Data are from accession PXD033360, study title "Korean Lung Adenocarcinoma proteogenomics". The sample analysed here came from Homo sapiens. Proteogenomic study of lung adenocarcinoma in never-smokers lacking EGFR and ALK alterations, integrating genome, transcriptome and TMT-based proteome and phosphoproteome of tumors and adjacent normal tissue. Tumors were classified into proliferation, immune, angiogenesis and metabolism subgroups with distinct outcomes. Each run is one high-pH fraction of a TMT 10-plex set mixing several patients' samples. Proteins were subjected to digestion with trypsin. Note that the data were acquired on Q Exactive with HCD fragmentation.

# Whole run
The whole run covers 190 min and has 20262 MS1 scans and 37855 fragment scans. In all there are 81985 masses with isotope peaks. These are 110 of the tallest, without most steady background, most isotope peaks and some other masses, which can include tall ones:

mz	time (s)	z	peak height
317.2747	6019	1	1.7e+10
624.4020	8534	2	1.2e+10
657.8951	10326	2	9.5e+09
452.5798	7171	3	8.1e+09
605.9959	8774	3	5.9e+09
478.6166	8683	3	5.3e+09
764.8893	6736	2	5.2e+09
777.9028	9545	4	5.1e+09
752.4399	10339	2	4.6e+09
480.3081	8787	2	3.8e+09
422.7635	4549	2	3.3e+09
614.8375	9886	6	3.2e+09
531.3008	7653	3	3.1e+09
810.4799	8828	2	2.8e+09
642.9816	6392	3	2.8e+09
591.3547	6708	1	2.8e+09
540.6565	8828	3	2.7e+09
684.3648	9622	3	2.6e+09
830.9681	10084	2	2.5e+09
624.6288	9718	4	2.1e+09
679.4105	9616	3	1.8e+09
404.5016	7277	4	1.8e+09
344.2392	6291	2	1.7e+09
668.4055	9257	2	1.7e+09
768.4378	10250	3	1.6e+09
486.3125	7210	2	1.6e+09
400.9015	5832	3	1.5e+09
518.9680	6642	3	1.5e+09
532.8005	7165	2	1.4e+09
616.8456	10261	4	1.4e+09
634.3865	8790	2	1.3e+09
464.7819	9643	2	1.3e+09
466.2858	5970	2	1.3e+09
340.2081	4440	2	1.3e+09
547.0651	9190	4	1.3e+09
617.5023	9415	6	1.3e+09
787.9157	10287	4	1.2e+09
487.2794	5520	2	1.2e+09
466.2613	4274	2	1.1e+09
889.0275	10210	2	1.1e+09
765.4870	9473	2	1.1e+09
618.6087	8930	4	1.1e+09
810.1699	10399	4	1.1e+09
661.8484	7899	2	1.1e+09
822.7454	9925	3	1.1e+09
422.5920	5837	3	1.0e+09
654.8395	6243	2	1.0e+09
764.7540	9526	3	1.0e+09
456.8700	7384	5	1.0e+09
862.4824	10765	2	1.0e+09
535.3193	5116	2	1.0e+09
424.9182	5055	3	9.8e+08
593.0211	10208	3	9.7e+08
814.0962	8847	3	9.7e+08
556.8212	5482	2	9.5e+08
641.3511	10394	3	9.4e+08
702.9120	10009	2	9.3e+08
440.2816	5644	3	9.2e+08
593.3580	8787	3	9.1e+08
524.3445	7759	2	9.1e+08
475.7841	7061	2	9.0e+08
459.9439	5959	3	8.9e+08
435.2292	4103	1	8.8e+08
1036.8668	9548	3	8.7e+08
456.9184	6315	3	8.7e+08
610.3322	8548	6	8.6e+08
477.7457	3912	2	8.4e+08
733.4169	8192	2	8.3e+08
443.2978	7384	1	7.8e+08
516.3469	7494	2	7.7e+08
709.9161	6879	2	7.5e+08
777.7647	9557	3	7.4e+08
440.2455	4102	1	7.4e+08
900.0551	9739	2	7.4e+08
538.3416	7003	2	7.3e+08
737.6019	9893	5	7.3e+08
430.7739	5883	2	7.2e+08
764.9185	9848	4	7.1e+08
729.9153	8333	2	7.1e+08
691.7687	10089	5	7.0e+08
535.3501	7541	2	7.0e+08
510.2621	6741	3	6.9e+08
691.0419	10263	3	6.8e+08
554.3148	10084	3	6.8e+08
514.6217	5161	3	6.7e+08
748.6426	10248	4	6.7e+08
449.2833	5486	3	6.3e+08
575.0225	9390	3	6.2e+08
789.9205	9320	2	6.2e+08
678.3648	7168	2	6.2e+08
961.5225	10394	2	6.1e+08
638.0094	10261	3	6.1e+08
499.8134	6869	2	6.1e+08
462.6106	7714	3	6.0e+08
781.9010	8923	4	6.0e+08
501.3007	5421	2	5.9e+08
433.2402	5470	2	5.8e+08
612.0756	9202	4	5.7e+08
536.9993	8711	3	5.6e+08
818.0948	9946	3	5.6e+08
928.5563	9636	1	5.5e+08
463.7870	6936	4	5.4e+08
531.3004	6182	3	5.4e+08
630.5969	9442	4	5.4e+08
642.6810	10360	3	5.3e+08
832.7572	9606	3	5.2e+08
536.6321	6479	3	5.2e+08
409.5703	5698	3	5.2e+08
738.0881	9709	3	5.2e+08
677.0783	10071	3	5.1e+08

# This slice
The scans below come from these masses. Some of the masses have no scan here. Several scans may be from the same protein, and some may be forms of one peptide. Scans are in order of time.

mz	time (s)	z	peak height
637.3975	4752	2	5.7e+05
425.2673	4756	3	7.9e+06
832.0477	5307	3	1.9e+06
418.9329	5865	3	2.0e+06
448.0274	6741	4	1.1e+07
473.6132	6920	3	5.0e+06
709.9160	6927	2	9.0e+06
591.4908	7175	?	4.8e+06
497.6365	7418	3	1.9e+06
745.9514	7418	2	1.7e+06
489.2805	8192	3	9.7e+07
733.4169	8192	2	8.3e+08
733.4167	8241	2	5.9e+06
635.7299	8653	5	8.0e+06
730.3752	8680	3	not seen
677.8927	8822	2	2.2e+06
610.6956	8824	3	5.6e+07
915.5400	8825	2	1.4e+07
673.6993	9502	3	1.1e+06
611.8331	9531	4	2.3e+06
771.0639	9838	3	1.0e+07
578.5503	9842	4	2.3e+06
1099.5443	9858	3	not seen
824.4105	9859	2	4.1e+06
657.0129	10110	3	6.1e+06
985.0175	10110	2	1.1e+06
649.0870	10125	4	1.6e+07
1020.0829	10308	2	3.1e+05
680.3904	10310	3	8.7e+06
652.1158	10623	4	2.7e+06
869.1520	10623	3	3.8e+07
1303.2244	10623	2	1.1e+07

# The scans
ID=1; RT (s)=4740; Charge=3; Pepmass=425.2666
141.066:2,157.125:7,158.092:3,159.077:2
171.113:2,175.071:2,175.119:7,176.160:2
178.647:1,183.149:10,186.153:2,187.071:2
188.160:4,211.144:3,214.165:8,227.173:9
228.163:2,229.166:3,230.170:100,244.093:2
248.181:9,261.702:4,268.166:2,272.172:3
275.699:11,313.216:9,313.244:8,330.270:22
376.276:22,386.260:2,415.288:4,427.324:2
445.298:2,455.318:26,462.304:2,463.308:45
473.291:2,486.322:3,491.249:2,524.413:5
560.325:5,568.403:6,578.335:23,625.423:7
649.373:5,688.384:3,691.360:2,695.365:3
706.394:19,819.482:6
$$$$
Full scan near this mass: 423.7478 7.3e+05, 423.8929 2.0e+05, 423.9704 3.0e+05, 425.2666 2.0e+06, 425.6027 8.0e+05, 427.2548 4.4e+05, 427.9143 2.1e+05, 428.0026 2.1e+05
Peak assignments:
376.28	y1 +K[+229.1629]
463.31	y2 +S
578.34	y3 +D
649.37	y4 +A
706.39	y5 +G
819.48	y6 +I
455.32	b2 +K[+229.1629]P
228.16	b2++
568.40	b3 +I
625.42	b4 +G
313.22	b4++
445.30	y2-H2O
560.33	y3-H2O
688.38	y5-H2O
275.70	b3-H2O++
330.27	a1
427.32	a2
159.08	int AD-CO
171.11	int IG
183.15	int PI-CO
187.07	int AD
211.14	int PI
244.09	int GAD
268.17	int PIG
230.17	tag ion
Leading candidate: K[+229.1629]PIGADSK[+229.1629] (0.90); [+229.1629]-KPIGADSK[+229.1629] (0.05)

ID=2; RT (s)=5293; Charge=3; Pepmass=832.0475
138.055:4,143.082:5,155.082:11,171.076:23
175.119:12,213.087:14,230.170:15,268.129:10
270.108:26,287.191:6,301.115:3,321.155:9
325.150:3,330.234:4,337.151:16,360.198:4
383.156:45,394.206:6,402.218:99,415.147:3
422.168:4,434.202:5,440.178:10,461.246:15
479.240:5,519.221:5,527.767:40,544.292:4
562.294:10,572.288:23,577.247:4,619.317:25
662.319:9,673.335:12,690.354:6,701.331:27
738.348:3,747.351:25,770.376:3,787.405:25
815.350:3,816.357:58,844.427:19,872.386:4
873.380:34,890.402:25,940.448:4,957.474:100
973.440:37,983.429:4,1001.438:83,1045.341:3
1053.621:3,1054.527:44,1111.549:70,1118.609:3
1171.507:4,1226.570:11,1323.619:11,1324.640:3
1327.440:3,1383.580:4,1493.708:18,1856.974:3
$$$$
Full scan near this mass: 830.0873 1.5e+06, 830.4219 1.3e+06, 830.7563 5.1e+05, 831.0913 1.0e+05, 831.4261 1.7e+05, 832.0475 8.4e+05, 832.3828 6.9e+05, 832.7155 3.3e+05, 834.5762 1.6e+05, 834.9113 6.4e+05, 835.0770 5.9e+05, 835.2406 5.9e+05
Peak assignments:
175.12	y1 +R
360.20	y3 +GQ
461.25	y4 +T
562.29	y5 +T
619.32	y6 +G
690.35	y7 +A
787.41	y8 +P
394.21	y8++
844.43	y9 +G
957.47	y10 +P[+15.9949]
479.24	y10++
1054.53	y11 +P
527.77	y11++
1111.55	y12 +G
1226.57	y13 +D
1323.62	y14 +P
662.32	y14++
1493.71	y16 +P[+15.9949]G
747.35	y16++
287.19	b1 +[+229.1629]-G
402.22	b2 +D
572.29	b4 +P[+15.9949]G
701.33	b5 +E
816.36	b6 +D
873.38	b7 +G
1001.44	b8 +Q
1171.51	b10 +P[+15.9949]G
1383.58	b12 +PD
770.38	y8-NH3
940.45	y10-NH3
738.35	y16-H2O++
983.43	b8-H2O
544.29	a4
673.34	a5
973.44	a8
143.08	int P[+15.9949]G-CO
155.08	int GP
171.08	int P[+15.9949]G
213.09	int PD
268.13	int P[+15.9949]GP
270.11	int GPD
301.12	int DGQ
325.15	int GPP[+15.9949]G
383.16	int P[+15.9949]GPD
415.15	int DP[+15.9949]GE
440.18	int P[+15.9949]GPDG
230.17	tag ion
Leading candidate: [+229.1629]-GDP[+15.9949]GEDGQP[+15.9949]GPDGPP[+15.9949]GPAGTTGQR (0.75)

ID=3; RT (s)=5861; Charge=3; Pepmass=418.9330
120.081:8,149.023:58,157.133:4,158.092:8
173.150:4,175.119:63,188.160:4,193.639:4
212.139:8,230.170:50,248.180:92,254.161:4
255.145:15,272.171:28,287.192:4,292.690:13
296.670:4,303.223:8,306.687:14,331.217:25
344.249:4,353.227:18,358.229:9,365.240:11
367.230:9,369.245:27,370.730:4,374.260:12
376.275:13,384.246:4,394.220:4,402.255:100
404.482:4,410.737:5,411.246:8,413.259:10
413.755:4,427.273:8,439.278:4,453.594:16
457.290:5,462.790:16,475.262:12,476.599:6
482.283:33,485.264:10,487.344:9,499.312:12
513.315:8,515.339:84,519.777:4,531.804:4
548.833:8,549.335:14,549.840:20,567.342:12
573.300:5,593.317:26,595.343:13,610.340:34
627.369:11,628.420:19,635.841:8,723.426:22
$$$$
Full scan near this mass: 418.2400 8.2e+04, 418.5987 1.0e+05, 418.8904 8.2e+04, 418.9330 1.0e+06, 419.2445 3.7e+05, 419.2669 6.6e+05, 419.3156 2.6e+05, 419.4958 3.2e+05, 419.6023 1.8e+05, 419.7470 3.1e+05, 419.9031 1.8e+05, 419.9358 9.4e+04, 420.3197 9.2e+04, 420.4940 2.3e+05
Peak assignments:
175.12	y1 +R
272.17	y2 +P
499.31	y4 +AR
627.37	y5 +Q
370.73	y6++ +L
427.27	y7++ +L
462.79	y8++ +A
331.22	b1 +[+229.1629]-T
402.26	b2 +A
515.34	b3 +L
628.42	b4 +L
158.09	y1-NH3
254.16	y2-H2O
255.15	y2-NH3
411.25	y3-NH3
482.28	y4-NH3
610.34	y5-NH3
723.43	y6-NH3
384.25	b2-H2O
303.22	a1
374.26	a2
487.34	a3
413.26	p-NH3+++
230.17	tag ion
Leading candidate: [+229.1629]-TALLQARPR (0.99)

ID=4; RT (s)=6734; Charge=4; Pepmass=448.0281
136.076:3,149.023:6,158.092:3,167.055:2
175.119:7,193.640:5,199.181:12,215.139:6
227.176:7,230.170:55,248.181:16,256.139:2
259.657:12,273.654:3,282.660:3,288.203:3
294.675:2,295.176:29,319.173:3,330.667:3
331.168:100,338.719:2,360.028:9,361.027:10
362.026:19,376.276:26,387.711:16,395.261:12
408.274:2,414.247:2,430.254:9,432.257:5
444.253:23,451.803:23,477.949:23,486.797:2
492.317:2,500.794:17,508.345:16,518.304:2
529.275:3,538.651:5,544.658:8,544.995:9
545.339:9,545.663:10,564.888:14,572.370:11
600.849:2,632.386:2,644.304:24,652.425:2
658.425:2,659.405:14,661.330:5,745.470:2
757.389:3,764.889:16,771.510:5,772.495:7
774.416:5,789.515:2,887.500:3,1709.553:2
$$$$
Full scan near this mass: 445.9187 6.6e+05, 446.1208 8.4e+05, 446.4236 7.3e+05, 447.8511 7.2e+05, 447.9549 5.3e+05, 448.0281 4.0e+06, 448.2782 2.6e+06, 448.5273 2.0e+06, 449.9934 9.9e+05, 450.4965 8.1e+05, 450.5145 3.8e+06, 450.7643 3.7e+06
Peak assignments:
376.28	y1 +K[+229.1629]
338.72	y4++ +SGR
789.52	y5 +I
395.26	y5++
451.80	y6++ +I
508.35	y7++ +I
564.89	y8++ +I
193.64	b1++ +[+229.1629]-R
273.65	b2++ +C[+57.0215]
661.33	b3 +D
331.17	b3++
774.42	b4 +I
387.71	b4++
887.50	b5 +I
444.25	b5++
500.79	b6++ +I
600.85	b8++ +IS
572.37	y3-NH3
658.43	y4-H2O
659.41	y4-NH3
771.51	y5-H2O
772.50	y5-NH3
529.28	b2-NH3
644.30	b3-NH3
757.39	b4-NH3
518.30	a2
199.18	int II-CO
227.18	int II
414.25	int ISGR
230.17	tag ion
Leading candidate: [+229.1629]-RC[+57.0215]DIIIISGRK[+229.1629] (0.99)

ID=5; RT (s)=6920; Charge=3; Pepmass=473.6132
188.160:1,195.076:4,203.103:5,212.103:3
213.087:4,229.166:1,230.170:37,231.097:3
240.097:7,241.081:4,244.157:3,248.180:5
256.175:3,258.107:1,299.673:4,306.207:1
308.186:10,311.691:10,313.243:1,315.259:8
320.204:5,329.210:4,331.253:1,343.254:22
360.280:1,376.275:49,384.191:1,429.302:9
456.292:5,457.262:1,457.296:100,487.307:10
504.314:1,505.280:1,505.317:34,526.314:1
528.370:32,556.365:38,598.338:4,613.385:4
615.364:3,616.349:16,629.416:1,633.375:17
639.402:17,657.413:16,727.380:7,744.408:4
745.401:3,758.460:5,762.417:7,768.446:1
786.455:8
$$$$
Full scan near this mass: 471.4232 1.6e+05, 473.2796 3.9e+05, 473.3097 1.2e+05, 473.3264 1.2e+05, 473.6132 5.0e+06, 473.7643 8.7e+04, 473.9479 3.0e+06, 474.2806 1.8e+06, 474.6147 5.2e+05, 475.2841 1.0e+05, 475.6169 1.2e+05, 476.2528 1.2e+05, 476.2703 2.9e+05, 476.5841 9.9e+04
Peak assignments:
376.28	y1 +K[+229.1629]
505.32	y2 +E
633.38	y3 +Q
762.42	y4 +E
343.25	b1 +[+229.1629]-L
457.30	b2 +N
556.37	b3 +V
657.41	b4 +T
786.46	b5 +E
487.31	y2-H2O
244.16	y2-H2O++
615.36	y3-H2O
616.35	y3-NH3
308.19	y3-H2O++
744.41	y4-H2O
639.40	b4-H2O
768.45	b5-H2O
315.26	a1
429.30	a2
528.37	a3
629.42	a4
758.46	a5
203.10	int TE-CO
213.09	int TE-H2O
231.10	int TE
240.10	int EQ-H2O
258.11	int EQ
230.17	tag ion
Leading candidate: [+229.1629]-LNVTEQEK[+229.1629] (0.99)

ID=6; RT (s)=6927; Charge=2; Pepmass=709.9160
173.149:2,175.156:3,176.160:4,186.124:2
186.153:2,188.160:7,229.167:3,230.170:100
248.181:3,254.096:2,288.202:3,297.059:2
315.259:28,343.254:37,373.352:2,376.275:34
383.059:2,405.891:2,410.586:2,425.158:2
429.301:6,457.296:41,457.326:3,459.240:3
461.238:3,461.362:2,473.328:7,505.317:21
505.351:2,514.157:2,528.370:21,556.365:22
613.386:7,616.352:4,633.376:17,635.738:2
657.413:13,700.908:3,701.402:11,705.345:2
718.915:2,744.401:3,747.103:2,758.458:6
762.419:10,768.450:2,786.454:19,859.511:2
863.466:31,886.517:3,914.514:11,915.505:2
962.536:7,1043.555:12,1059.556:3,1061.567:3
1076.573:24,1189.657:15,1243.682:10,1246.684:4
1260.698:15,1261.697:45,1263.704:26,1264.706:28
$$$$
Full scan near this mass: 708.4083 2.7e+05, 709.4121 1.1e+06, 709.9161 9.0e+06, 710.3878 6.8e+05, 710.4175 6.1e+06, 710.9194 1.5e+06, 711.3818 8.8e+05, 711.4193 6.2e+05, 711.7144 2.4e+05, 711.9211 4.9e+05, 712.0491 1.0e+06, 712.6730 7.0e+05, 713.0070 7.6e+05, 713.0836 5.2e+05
The same neutral mass as scan 5, at another charge and at about the same time. The peaks in common include scan 5's b2, b3, b4, b5, y1, y2, y3 and y4.
Peak assignments:
376.28	y1 +K[+229.1629]
505.32	y2 +E
633.38	y3 +Q
762.42	y4 +E
863.47	y5 +T
962.54	y6 +V
1076.57	y7 +N
343.25	b1 +[+229.1629]-L
457.30	b2 +N
556.37	b3 +V
657.41	b4 +T
786.45	b5 +E
914.51	b6 +Q
1043.56	b7 +E
616.35	y3-NH3
744.40	y4-H2O
1059.56	y7-NH3
768.45	b5-H2O
315.26	a1
429.30	a2
528.37	a3
758.46	a5
886.52	a6
700.91	p-H2O++
701.40	p-NH3++
230.17	tag ion
Leading candidate: [+229.1629]-LNVTEQEK[+229.1629] (0.99)

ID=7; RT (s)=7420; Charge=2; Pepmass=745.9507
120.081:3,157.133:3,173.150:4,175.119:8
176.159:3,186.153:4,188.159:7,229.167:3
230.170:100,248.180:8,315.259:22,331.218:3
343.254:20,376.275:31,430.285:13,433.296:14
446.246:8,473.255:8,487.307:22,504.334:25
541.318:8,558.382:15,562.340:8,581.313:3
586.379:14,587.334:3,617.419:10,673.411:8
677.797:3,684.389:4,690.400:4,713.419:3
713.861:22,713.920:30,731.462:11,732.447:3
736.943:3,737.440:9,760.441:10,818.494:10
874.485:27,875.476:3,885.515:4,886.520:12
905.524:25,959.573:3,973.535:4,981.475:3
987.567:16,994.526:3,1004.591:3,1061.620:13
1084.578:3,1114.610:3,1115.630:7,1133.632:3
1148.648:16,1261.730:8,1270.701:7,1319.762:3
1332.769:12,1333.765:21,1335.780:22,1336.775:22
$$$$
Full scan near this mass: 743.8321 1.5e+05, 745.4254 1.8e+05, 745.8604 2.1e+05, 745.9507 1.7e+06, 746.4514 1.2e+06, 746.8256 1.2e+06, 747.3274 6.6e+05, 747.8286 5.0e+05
Peak assignments:
376.28	y1 +K[+229.1629]
504.33	y2 +Q
617.42	y3 +I
731.46	y4 +N
818.49	y5 +S
905.52	y6 +S
1004.59	y7 +V
1061.62	y8 +G
1148.65	y9 +S
343.25	b1 +[+229.1629]-L
430.29	b2 +S
487.31	b3 +G
586.38	b4 +V
673.41	b5 +S
760.44	b6 +S
874.49	b7 +N
987.57	b8 +I
1115.63	b9 +Q
315.26	a1
558.38	a4
732.45	a6
959.57	a8
736.94	p-H2O++
737.44	p-NH3++
230.17	tag ion
Leading candidate: [+229.1629]-LSGVSSNIQK[+229.1629] (0.99)

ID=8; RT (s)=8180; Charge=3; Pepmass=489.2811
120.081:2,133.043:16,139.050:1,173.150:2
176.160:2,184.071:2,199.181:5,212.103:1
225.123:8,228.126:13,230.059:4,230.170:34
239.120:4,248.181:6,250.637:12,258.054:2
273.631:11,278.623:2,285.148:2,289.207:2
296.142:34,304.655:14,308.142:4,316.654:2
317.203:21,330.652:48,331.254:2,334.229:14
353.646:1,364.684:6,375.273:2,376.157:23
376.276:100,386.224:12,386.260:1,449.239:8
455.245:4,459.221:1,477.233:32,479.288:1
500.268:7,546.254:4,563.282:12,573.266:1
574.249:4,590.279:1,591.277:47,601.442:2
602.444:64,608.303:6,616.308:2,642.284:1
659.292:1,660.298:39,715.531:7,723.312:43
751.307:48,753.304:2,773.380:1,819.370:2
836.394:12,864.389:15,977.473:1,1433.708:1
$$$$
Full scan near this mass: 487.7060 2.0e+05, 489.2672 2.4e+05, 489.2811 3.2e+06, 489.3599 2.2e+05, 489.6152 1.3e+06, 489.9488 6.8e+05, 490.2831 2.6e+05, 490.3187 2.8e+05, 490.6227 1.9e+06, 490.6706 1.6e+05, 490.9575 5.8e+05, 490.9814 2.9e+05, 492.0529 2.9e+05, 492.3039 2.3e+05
Peak assignments:
376.28	y1 +K[+229.1629]
602.44	y3 +LL
715.53	y4 +L
317.20	b1 +[+229.1629]-S
477.23	b2 +C[+57.0215]
591.28	b3 +N
751.31	b4 +C[+57.0215]
864.39	b5 +L
977.47	b6 +L
459.22	b2-H2O
573.27	b3-H2O
574.25	b3-NH3
289.21	a1
449.24	a2
563.28	a3
723.31	a4
836.39	a5
133.04	imm(C(cam))
230.17	tag ion
Leading candidate: [+229.1629]-SC[+57.0215]NC[+57.0215]LLLK[+229.1629] (0.99)

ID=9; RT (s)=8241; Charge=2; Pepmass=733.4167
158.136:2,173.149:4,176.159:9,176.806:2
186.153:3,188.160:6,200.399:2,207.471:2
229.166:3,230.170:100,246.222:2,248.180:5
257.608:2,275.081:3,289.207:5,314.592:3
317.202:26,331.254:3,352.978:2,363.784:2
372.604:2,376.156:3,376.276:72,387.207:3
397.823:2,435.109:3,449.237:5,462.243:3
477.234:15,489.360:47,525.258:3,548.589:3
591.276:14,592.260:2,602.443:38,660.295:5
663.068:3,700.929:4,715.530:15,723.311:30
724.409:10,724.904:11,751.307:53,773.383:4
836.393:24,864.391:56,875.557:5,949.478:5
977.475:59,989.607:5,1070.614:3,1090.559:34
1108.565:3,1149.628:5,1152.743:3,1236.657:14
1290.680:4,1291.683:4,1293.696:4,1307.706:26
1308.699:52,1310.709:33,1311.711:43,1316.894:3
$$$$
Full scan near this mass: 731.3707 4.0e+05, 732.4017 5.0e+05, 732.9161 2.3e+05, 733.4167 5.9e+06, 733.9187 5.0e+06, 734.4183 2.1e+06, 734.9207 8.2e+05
The same neutral mass as scan 8, at another charge. Shared peaks include that scan's b2, b3, b4, b5, b6, y1, y3 and y4.
Peak assignments:
376.28	y1 +K[+229.1629]
489.36	y2 +L
602.44	y3 +L
715.53	y4 +L
875.56	y5 +C[+57.0215]
989.61	y6 +N
1149.63	y7 +C[+57.0215]
317.20	b1 +[+229.1629]-S
477.23	b2 +C[+57.0215]
591.28	b3 +N
751.31	b4 +C[+57.0215]
864.39	b5 +L
977.48	b6 +L
1090.56	b7 +L
289.21	a1
449.24	a2
723.31	a4
836.39	a5
949.48	a6
724.41	p-H2O++
724.90	p-NH3++
275.08	int C[+57.0215]N
387.21	int C[+57.0215]LL
435.11	int C[+57.0215]NC[+57.0215]
230.17	tag ion
Leading candidate: [+229.1629]-SC[+57.0215]NC[+57.0215]LLLK[+229.1629] (0.99)

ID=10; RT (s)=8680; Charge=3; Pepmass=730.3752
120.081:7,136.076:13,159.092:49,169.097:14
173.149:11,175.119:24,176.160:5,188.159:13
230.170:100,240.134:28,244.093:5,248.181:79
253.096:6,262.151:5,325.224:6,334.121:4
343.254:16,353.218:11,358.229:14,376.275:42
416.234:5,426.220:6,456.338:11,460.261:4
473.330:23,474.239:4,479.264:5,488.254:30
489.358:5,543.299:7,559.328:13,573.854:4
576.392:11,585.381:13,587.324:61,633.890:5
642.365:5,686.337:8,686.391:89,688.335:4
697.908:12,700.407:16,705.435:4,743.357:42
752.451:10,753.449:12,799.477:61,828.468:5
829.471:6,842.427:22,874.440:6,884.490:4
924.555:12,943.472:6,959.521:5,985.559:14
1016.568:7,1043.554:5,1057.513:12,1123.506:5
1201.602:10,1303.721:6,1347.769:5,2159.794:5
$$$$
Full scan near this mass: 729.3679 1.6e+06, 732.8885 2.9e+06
Peak assignments:
175.12	y1 +R
426.22	y3 +HN
686.34	y5 +PY
743.36	y6 +G
842.43	y7 +V
943.47	y8 +T
1057.51	y9 +N
488.25	b2 +[+229.1629]-EE
587.32	b3 +V
686.39	b4 +V
799.48	b5 +L
985.56	b6 +W
460.26	a2
559.33	a3
334.12	int WM[+15.9949]
136.08	imm(Y)
159.09	imm(W)
230.17	tag ion
Leading candidate: [+229.1629]-EEVVLWM[+15.9949]NTVGPYHNR (0.99)

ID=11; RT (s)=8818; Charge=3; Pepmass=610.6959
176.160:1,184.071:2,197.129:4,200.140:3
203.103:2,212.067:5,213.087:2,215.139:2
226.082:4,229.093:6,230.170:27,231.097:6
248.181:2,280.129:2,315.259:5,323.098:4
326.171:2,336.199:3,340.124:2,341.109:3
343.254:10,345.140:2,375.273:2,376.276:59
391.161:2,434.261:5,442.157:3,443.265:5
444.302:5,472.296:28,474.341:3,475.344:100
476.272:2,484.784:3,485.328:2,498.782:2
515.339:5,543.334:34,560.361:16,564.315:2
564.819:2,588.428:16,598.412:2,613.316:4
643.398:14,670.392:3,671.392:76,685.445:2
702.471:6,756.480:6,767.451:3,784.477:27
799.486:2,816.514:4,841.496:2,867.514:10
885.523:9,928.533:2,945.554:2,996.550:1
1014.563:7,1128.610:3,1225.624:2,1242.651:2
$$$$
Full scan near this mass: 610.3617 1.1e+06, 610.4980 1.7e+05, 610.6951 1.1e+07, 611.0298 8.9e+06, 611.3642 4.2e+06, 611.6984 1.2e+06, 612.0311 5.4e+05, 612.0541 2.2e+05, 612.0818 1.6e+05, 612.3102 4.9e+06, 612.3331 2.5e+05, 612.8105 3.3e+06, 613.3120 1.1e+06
Peak assignments:
376.28	y1 +K[+229.1629]
475.34	y2 +V
588.43	y3 +I
702.47	y4 +N
816.51	y5 +N
945.55	y6 +E
343.25	b1 +[+229.1629]-L
472.30	b2 +E
543.33	b3 +A
671.39	b4 +Q
784.48	b5 +L
885.52	b6 +T
1014.56	b7 +E
1128.61	b8 +N
1242.65	b9 +N
685.45	y4-NH3
799.49	y5-NH3
928.53	y6-NH3
767.45	b5-NH3
867.51	b6-H2O
996.55	b7-H2O
1225.62	b9-NH3
315.26	a1
444.30	a2
515.34	a3
643.40	a4
756.48	a5
197.13	int LT-H2O
203.10	int TE-CO
213.09	int TE-H2O
215.14	int LT
229.09	int NN
231.10	int TE
345.14	int TEN
230.17	tag ion
Leading candidate: [+229.1629]-LEAQLTENNIVK[+229.1629] (0.99)

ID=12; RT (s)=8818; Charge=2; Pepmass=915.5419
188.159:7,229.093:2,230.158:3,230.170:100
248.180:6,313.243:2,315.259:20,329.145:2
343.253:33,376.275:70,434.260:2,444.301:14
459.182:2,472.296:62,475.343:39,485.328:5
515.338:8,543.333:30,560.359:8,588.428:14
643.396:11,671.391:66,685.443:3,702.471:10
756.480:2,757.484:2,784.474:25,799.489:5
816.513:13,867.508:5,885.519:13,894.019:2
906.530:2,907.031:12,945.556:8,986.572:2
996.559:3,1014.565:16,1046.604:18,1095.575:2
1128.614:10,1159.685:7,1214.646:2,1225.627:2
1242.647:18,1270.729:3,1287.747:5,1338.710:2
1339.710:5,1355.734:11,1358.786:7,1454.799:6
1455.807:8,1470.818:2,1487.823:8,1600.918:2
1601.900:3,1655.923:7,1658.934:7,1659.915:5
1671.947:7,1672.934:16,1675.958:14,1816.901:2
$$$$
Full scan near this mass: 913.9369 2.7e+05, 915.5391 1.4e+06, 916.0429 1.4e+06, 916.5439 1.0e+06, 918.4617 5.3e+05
Same neutral mass as scan 11, at another charge and at about the same time. Recurring here: scan 11's b8, b9, y1, y2, y3, y4, y5 and y6.
Peak assignments:
376.28	y1 +K[+229.1629]
475.34	y2 +V
588.43	y3 +I
702.47	y4 +N
816.51	y5 +N
945.56	y6 +E
1046.60	y7 +T
1159.69	y8 +L
1287.75	y9 +Q
1358.79	y10 +A
1487.82	y11 +E
343.25	b1 +[+229.1629]-L
472.30	b2 +E
543.33	b3 +A
671.39	b4 +Q
784.47	b5 +L
885.52	b6 +T
1014.57	b7 +E
1128.61	b8 +N
1242.65	b9 +N
1355.73	b10 +I
1454.80	b11 +V
685.44	y4-NH3
799.49	y5-NH3
1270.73	y9-NH3
867.51	b6-H2O
996.56	b7-H2O
1225.63	b9-NH3
1338.71	b10-NH3
315.26	a1
444.30	a2
515.34	a3
643.40	a4
756.48	a5
986.57	a7
906.53	p-H2O++
907.03	p-NH3++
229.09	int NN
329.15	int EAQ
459.18	int TENN
230.17	tag ion
1455.81	b11 isotope
Leading candidate: [+229.1629]-LEAQLTENNIVK[+229.1629] (0.99)

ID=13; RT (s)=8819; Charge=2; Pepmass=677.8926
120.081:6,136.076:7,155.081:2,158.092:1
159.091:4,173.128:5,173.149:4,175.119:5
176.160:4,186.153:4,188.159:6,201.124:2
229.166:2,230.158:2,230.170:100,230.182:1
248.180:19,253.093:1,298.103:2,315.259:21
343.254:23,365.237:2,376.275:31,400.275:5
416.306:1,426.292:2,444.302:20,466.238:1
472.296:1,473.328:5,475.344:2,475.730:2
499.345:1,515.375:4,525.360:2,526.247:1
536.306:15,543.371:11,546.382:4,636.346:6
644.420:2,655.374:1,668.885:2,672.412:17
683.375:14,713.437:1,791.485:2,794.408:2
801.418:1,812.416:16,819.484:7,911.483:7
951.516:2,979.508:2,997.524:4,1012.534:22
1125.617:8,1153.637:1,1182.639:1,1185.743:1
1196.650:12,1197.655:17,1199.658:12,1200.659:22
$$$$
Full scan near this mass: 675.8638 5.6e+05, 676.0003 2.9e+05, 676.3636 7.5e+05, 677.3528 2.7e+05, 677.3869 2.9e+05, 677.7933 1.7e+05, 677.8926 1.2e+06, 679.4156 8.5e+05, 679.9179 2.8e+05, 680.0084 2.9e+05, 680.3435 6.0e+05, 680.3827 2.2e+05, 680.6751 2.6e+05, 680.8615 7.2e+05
Peak assignments:
376.28	y1 +K[+229.1629]
536.31	y2 +C[+57.0215]
683.38	y3 +F
812.42	y4 +E
911.48	y5 +V
1012.53	y6 +T
343.25	b1 +[+229.1629]-I
444.30	b2 +T
543.37	b3 +V
672.41	b4 +E
819.48	b5 +F
979.51	b6 +C[+57.0215]
794.41	y4-H2O
426.29	b2-H2O
525.36	b3-H2O
315.26	a1
416.31	a2
515.38	a3
644.42	a4
791.49	a5
951.52	a6
668.89	p-H2O++
173.13	int TV-CO
201.12	int TV
120.08	imm(F)
230.17	tag ion
Leading candidate: [+229.1629]-ITVEFC[+57.0215]K[+229.1629] (0.99)

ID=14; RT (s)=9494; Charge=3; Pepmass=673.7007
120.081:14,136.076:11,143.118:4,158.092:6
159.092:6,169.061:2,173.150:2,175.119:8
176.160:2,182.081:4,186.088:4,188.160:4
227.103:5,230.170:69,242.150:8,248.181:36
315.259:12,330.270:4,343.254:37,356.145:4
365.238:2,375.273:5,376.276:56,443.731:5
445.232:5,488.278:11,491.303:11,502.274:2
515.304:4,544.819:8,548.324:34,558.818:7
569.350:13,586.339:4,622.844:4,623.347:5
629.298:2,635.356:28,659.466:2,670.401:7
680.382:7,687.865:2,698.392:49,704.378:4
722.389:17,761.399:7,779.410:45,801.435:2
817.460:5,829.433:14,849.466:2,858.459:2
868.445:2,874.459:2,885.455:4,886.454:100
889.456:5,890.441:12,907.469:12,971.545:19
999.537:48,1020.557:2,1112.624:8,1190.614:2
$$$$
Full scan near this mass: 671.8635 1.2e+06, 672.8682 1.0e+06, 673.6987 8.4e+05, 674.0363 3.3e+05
Peak assignments:
376.28	y1 +K[+229.1629]
491.30	y2 +D
548.32	y3 +G
635.36	y4 +S
722.39	y5 +S
779.41	y6 +G
907.47	y7 +Q
1020.56	y8 +L
343.25	b1 +[+229.1629]-L
569.35	b3 +PE
698.39	b4 +E
829.43	b5 +M
886.45	b6 +G
999.54	b7 +L
1112.62	b8 +L
704.38	y5-H2O
761.40	y6-H2O
889.46	y7-H2O
890.44	y7-NH3
445.23	y7-H2O++
680.38	b4-H2O
868.45	b6-H2O
315.26	a1
670.40	a4
801.44	a5
858.46	a6
971.55	a7
158.09	int QG-CO
186.09	int QG
227.10	int PE
242.15	int LQ
356.15	int PEE
230.17	tag ion
Leading candidate: [+229.1629]-LPEEMGLLQGSSGDK[+229.1629] (0.99)

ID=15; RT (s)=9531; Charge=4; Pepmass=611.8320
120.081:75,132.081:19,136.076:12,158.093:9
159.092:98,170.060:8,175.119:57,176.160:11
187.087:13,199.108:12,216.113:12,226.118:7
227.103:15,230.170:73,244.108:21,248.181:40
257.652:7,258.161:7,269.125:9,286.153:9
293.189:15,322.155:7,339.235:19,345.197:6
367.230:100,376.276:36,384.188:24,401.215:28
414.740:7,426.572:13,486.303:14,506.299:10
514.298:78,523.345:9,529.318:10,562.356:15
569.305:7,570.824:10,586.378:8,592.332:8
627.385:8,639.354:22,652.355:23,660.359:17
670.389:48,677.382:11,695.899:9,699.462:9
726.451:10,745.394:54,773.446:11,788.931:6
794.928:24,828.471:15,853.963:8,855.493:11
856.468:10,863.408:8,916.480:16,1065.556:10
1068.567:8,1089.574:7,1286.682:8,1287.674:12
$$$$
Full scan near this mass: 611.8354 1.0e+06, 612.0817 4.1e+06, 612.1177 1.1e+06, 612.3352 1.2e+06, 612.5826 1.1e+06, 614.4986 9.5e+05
Peak assignments:
175.12	y1 +R
401.22	y3 +PE
627.39	y5 +IL
726.45	y6 +V
855.49	y7 +E
506.30	y8++ +R
570.82	y9++ +E
652.36	y10++ +Y
745.39	y11++ +W
794.93	y12++ +V
916.48	y14++ +GW
367.23	b1 +[+229.1629]-H
514.30	b2 +F
257.65	b2++
670.39	b4 +VG
856.47	b5 +W
158.09	y1-NH3
286.15	y2-H2O
384.19	y3-NH3
339.24	a1
486.30	a2
828.47	a5
199.11	int PE-CO
216.11	int GW-CO
227.10	int PE
244.11	int GW
120.08	imm(F)
136.08	imm(Y)
159.09	imm(W)
230.17	tag ion
Leading candidate: [+229.1629]-HFVGWVWYEREVILPER (0.99)

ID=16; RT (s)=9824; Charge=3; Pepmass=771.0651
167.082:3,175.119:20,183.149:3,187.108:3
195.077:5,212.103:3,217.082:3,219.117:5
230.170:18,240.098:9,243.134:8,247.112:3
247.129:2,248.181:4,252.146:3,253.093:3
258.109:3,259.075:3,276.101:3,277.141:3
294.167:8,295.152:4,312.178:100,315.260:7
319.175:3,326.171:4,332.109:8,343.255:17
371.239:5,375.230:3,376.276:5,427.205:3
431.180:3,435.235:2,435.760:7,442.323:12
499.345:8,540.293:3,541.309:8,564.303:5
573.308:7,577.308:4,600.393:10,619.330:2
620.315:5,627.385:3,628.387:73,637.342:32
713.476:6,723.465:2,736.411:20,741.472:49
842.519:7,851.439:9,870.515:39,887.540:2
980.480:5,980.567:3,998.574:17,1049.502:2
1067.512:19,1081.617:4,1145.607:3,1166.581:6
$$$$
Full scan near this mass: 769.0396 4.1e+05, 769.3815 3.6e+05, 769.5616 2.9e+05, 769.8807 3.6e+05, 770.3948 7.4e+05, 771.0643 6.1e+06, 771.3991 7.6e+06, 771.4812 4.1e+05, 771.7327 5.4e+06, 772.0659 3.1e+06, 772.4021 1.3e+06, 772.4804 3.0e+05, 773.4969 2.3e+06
Peak assignments:
175.12	y1 +R
312.18	y2 +H
427.21	y3 +D
540.29	y4 +L
637.34	y5 +P
319.18	y5++
736.41	y6 +V
851.44	y7 +D
980.48	y8 +E
1067.51	y9 +S
1166.58	y10 +V
343.26	b1 +[+229.1629]-I
442.32	b2 +V
499.35	b3 +G
628.39	b4 +E
741.47	b5 +L
870.52	b6 +E
998.57	b7 +Q
1145.61	b8 +M[+15.9949]
294.17	y2-H2O
295.15	y2-NH3
619.33	y5-H2O
620.32	y5-NH3
1049.50	y9-H2O
723.47	b5-H2O
980.57	b7-H2O
1081.62	b8-CH4SO
315.26	a1
600.39	a4
713.48	a5
842.52	a6
187.11	int VS
217.08	int SE
219.12	int M[+15.9949]V-CO
240.10	int EQ-H2O
243.13	int EL
247.11	int M[+15.9949]V
253.09	int DH
258.11	int EQ
276.10	int QM[+15.9949]
326.17	int PLD
332.11	int SED
431.18	int VSED
230.17	tag ion
Leading candidate: [+229.1629]-IVGELEQM[+15.9949]VSEDVPLDHR (0.99)

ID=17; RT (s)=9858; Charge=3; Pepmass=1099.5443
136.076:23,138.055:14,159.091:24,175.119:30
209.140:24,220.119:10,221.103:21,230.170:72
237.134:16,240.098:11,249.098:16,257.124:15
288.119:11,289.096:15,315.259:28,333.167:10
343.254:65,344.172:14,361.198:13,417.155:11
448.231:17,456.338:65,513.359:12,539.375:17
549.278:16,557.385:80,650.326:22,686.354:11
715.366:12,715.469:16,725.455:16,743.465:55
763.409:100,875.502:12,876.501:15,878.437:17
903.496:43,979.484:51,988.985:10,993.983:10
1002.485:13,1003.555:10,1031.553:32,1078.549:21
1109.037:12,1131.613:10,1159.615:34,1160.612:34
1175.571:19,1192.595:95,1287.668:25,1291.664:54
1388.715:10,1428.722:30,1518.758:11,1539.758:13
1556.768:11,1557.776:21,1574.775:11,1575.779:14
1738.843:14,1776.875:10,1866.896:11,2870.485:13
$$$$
Peak assignments:
175.12	y1 +R
361.20	y2 +W
448.23	y3 +S
549.28	y4 +T
650.33	y5 +T
763.41	y6 +L
878.44	y7 +D
979.48	y8 +T
1078.55	y9 +V
1192.60	y10 +N
1291.66	y11 +V
1428.72	y12 +H
1557.78	y13 +Q[+0.9840]
343.25	b1 +[+229.1629]-L
456.34	b2 +L
557.39	b3 +T
743.47	b4 +W
903.50	b5 +C[+57.0215]
1031.55	b6 +Q
1159.62	b7 +Q
1287.67	b8 +Q
1388.72	b9 +T
1574.78	b11 +EG
1866.90	b13 +YQ[+0.9840]
1002.49	b14++ +H
1109.04	b16++ +VN
344.17	y2-NH3
1175.57	y10-NH3
1539.76	y13-H2O
539.38	b3-H2O
725.46	b4-H2O
1556.77	b11-H2O
315.26	a1
715.47	a4
875.50	a5
1003.56	a6
1131.61	a7
209.14	int HV-CO
237.13	int HV
257.12	int QQ
288.12	int TEG
289.10	int C[+57.0215]Q
417.16	int C[+57.0215]QQ
136.08	imm(Y)
159.09	imm(W)
230.17	tag ion
876.50	a5 isotope
1160.61	b7 isotope
1575.78	b11 isotope
Leading candidate: [+229.1629]-LLTWC[+57.0215]QQQTEGYQ[+0.9840]HVNVTDLTTSWR with an M+2 precursor (0.50); [+229.1629]-LLTWC[+57.0215]QQQTEGYQHVNVTDLTTSWR with an M+3 precursor (0.25); [+229.1629]-LLTWC[+57.0215]QQQ[+0.9840]TEGYQHVNVTDLTTSWR with an M+2 precursor (0.10)

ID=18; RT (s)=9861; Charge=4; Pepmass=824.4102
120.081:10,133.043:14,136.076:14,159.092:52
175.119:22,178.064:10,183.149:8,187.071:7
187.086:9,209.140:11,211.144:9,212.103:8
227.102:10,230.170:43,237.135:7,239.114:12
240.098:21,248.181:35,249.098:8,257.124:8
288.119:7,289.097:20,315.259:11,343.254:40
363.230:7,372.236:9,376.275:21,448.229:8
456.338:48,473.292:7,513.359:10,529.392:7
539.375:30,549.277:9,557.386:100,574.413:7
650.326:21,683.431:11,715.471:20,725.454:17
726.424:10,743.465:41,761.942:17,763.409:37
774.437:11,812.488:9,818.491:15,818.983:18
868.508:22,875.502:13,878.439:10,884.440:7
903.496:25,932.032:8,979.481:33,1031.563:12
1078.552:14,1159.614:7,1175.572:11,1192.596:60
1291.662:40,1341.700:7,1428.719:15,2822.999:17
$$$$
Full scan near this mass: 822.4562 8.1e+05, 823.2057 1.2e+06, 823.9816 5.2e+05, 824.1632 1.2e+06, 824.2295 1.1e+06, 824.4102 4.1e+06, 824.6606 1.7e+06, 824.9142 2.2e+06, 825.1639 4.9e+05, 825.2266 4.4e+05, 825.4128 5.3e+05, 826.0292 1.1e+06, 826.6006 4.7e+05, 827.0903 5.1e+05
Peak assignments:
175.12	y1 +R
448.23	y3 +SW
549.28	y4 +T
650.33	y5 +T
763.41	y6 +L
878.44	y7 +D
979.48	y8 +T
1078.55	y9 +V
1192.60	y10 +N
1291.66	y11 +V
1428.72	y12 +H
343.25	b1 +[+229.1629]-L
456.34	b2 +L
557.39	b3 +T
743.47	b4 +W
903.50	b5 +C[+57.0215]
1031.56	b6 +Q
1159.61	b7 +Q
1175.57	y10-NH3
539.38	b3-H2O
725.45	b4-H2O
315.26	a1
529.39	a3
715.47	a4
875.50	a5
187.07	int EG
209.14	int HV-CO
237.14	int HV
257.12	int QQ
288.12	int TEG
289.10	int C[+57.0215]Q
133.04	imm(C(cam))
136.08	imm(Y)
159.09	imm(W)
230.17	tag ion
Leading candidate: [+229.1629]-LLTWC[+57.0215]QQQTEGYQHVNVTDLTTSWR with an M+1 precursor (0.95)

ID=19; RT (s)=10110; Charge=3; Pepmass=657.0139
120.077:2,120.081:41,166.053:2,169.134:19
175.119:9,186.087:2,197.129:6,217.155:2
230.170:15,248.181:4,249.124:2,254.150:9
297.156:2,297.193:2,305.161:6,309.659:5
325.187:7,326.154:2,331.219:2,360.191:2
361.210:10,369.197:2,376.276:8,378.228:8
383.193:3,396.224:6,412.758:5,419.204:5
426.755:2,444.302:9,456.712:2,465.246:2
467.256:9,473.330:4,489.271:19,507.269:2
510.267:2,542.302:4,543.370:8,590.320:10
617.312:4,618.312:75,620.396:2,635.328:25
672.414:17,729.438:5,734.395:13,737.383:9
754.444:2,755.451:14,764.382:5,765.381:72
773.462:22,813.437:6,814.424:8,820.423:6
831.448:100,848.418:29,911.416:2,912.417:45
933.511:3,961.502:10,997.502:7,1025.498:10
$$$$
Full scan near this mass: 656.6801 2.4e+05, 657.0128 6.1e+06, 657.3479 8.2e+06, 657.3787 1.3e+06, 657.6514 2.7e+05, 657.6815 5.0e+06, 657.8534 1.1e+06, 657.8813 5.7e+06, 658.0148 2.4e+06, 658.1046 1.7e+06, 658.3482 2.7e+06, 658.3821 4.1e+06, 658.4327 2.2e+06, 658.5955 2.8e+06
Peak assignments:
175.12	y1 +R
507.27	y4 +ANF
635.33	y6 +GA
734.40	y7 +V
831.45	y8 +P
361.21	b1 +[+229.1629]-M
489.27	b2 +Q
618.31	b3 +E
765.38	b4 +F
912.42	b5 +M[+15.9949]
1025.50	b6 +I
305.16	y2-NH3
419.20	y3-NH3
814.42	y8-NH3
848.42	b5-CH4SO
961.50	b6-CH4SO
590.32	a3
737.38	a4
997.50	a6
169.13	int PV-CO
186.09	int AN
197.13	int PV
254.15	int PVG
325.19	int PVGA
396.22	int PVGAA
510.27	int PVGAAN
120.08	imm(F)
230.17	tag ion
Leading candidate: [+229.1629]-MQEFM[+15.9949]ILPVGAANFR (0.99)

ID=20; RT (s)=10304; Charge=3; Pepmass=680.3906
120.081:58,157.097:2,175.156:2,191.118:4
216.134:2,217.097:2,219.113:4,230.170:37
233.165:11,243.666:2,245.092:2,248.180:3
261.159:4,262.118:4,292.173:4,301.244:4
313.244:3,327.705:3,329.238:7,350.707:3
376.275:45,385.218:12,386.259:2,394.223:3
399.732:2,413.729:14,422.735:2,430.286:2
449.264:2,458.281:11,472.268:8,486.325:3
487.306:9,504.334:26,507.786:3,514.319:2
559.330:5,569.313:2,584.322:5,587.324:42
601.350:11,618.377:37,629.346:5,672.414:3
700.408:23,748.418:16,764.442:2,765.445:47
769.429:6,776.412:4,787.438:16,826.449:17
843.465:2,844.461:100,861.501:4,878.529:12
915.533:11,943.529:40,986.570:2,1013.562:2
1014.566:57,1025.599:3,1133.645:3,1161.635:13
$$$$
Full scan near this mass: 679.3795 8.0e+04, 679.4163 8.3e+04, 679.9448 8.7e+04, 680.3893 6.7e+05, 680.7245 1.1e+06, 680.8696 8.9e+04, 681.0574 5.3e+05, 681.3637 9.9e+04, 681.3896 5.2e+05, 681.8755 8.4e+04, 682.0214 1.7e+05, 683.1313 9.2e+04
Peak assignments:
376.28	y1 +K[+229.1629]
504.33	y2 +Q
618.38	y3 +N
765.45	y4 +F
878.53	y5 +I
1025.60	y6 +F
329.24	b1 +[+229.1629]-V
458.28	b2 +E
587.32	b3 +E
700.41	b4 +I
787.44	b5 +S
844.46	b6 +G
943.53	b7 +V
1014.57	b8 +A
1161.64	b9 +F
486.33	y2-H2O
487.31	y2-NH3
601.35	y3-NH3
748.42	y4-NH3
861.50	y5-NH3
569.31	b3-H2O
769.43	b5-H2O
826.45	b6-H2O
301.24	a1
430.29	a2
559.33	a3
672.41	a4
915.53	a7
986.57	a8
1133.65	a9
157.10	int GV
191.12	int AF-CO
219.11	int AF
233.17	int FI-CO
261.16	int FI
262.12	int FN
120.08	imm(F)
230.17	tag ion
Leading candidate: [+229.1629]-VEEISGVAFIFNQK[+229.1629] (0.99)

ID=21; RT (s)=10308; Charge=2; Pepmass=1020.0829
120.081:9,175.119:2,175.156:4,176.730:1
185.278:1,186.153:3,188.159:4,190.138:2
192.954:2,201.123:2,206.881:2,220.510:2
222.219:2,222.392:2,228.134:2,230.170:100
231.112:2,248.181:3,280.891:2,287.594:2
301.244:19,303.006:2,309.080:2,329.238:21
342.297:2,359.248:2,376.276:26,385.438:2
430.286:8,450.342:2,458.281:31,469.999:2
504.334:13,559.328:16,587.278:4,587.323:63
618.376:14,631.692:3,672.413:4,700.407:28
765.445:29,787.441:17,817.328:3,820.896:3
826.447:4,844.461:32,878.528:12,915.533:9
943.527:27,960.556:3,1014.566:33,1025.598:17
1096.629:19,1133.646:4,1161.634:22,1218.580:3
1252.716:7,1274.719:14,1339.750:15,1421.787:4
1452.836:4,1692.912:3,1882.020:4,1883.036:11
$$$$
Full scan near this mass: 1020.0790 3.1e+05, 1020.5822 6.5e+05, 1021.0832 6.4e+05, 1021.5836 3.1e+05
The same neutral mass as scan 20, in a different charge state and at about the same time. The peaks in common include that scan's b8, b9, y1, y2, y3, y4, y5 and y6.
Peak assignments:
376.28	y1 +K[+229.1629]
504.33	y2 +Q
618.38	y3 +N
765.45	y4 +F
878.53	y5 +I
1025.60	y6 +F
1096.63	y7 +A
1252.72	y9 +GV
1339.75	y10 +S
1452.84	y11 +I
329.24	b1 +[+229.1629]-V
458.28	b2 +E
587.32	b3 +E
700.41	b4 +I
787.44	b5 +S
844.46	b6 +G
943.53	b7 +V
1014.57	b8 +A
1161.63	b9 +F
1274.72	b10 +I
1421.79	b11 +F
359.25	y1-NH3
1692.91	y13-H2O
826.45	b6-H2O
301.24	a1
430.29	a2
559.33	a3
672.41	a4
915.53	a7
1133.65	a9
201.12	int IS
228.13	int GVA
120.08	imm(F)
230.17	tag ion
Leading candidate: [+229.1629]-VEEISGVAFIFNQK[+229.1629] (0.99)

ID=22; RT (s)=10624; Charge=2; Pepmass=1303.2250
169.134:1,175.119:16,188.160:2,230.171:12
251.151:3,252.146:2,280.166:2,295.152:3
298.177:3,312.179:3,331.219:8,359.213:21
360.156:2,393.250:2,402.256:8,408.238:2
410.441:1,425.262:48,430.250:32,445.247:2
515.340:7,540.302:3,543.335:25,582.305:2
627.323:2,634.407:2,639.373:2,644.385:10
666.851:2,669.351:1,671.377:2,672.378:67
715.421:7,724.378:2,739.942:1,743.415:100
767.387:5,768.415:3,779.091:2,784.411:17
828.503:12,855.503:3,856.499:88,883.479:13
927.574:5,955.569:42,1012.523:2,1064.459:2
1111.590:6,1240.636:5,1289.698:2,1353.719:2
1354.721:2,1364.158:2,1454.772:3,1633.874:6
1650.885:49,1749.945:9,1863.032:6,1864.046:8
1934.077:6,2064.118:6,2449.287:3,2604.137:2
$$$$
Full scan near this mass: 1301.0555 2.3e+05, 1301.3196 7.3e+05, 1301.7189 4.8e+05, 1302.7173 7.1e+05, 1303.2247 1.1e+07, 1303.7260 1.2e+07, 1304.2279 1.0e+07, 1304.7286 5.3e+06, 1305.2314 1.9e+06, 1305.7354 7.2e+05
Peak assignments:
175.12	y1 +R
312.18	y2 +H
425.26	y3 +L
784.41	y6 +PFD
883.48	y7 +V
1012.52	y8 +E
1111.59	y9 +V
1240.64	y10 +E
1353.72	y11 +I
1454.77	y12 +T
1650.89	y14 +PV
1749.95	y15 +V
1863.03	y16 +L
1934.08	y17 +A
359.21	b1 +[+229.1629]-E
430.25	b2 +A
543.34	b3 +L
672.38	b4 +E
743.42	b5 +A
856.50	b6 +L
955.57	b7 +V
295.15	y2-NH3
408.24	y3-NH3
669.35	y5-H2O
767.39	y6-NH3
768.42	y13-H2O++
1633.87	y14-NH3
331.22	a1
402.26	a2
515.34	a3
644.39	a4
715.42	a5
828.50	a6
927.57	a7
251.15	int LH
280.17	int PVT-H2O
298.18	int PVT
360.16	int PFD
540.30	int PVTIE
639.37	int PVTIEV
230.17	tag ion
1354.72	y11 isotope
1864.05	y16 isotope
Leading candidate: [+229.1629]-EALEALVPVTIEVEVPFDLHR (0.99)

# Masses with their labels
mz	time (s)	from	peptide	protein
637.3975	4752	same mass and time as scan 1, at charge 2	K[+229.1629]PIGADSK[+229.1629] (site uncertain)	FHL1
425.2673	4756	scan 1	K[+229.1629]PIGADSK[+229.1629] (site uncertain)	FHL1
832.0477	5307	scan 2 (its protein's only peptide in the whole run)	[+229.1629]-GDP[+15.9949]GEDGQP[+15.9949]GPDGPP[+15.9949]GPAGTTGQR (uncertain)	COL5A2, if the peptide is right (rests on one peptide)
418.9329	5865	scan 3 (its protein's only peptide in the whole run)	[+229.1629]-TALLQARPR	SFXN5 (rests on one peptide)
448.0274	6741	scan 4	[+229.1629]-RC[+57.0215]DIIIISGRK[+229.1629]	HDLBP
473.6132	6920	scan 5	[+229.1629]-LNVTEQEK[+229.1629]	ENO1
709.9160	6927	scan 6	[+229.1629]-LNVTEQEK[+229.1629]	ENO1
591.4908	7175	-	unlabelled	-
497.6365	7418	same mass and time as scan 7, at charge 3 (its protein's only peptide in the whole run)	[+229.1629]-LSGVSSNIQK[+229.1629]	ARHGAP30 (rests on one peptide)
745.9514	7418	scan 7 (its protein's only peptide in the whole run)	[+229.1629]-LSGVSSNIQK[+229.1629]	ARHGAP30 (rests on one peptide)
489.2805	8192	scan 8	[+229.1629]-SC[+57.0215]NC[+57.0215]LLLK[+229.1629]	ENO1
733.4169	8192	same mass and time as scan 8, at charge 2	[+229.1629]-SC[+57.0215]NC[+57.0215]LLLK[+229.1629]	ENO1
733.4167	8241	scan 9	[+229.1629]-SC[+57.0215]NC[+57.0215]LLLK[+229.1629]	ENO1
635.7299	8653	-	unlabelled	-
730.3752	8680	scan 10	[+229.1629]-EEVVLWM[+15.9949]NTVGPYHNR	TM9SF3
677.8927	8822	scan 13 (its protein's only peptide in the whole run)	[+229.1629]-ITVEFC[+57.0215]K[+229.1629]	RBM19 (rests on one peptide)
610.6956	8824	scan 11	[+229.1629]-LEAQLTENNIVK[+229.1629]	PFDN6
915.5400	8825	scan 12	[+229.1629]-LEAQLTENNIVK[+229.1629]	PFDN6
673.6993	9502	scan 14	[+229.1629]-LPEEMGLLQGSSGDK[+229.1629]	MCAM
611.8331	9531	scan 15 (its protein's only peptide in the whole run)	[+229.1629]-HFVGWVWYEREVILPER	GUSB (rests on one peptide)
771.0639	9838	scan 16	[+229.1629]-IVGELEQM[+15.9949]VSEDVPLDHR	HDLBP
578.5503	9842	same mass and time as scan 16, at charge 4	[+229.1629]-IVGELEQM[+15.9949]VSEDVPLDHR	HDLBP
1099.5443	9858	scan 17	[+229.1629]-LLTWC[+57.0215]QQQTEGYQ[+0.9840]HVNVTDLTTSWR with an M+2 precursor (uncertain)	MICAL2
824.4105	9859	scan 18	[+229.1629]-LLTWC[+57.0215]QQQTEGYQHVNVTDLTTSWR with an M+1 precursor	MICAL2
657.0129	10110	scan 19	[+229.1629]-MQEFM[+15.9949]ILPVGAANFR	ENO1
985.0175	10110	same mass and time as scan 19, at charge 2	[+229.1629]-MQEFM[+15.9949]ILPVGAANFR	ENO1
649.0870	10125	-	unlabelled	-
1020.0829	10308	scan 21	[+229.1629]-VEEISGVAFIFNQK[+229.1629]	MICAL2 (or a close relative)
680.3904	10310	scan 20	[+229.1629]-VEEISGVAFIFNQK[+229.1629]	MICAL2 (or a close relative)
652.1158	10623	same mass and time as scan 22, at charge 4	[+229.1629]-EALEALVPVTIEVEVPFDLHR	HDLBP
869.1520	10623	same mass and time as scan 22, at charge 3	[+229.1629]-EALEALVPVTIEVEVPFDLHR	HDLBP
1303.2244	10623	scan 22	[+229.1629]-EALEALVPVTIEVEVPFDLHR	HDLBP

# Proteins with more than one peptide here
- Scans 4, 16 and 22: 3 peptides of Vigilin (HDLBP, Q00341). These scans cover residues 947-957, 965-985 and 1120-1137 of its 1268 residues.
- Scans 5, 6, 8, 9 and 19: 3 peptides of Alpha-enolase (ENO1, P06733). These scans cover residues 82-89, 165-179 and 336-343 of its 434 residues.
- Scans 17, 18, 20 and 21: 2 peptides of [F-actin]-monooxygenase MICAL2 (MICAL2, O94851). These scans cover residues 260-273 and 522-546 of its 1957 residues. 1 of the peptides could also come from a close relative.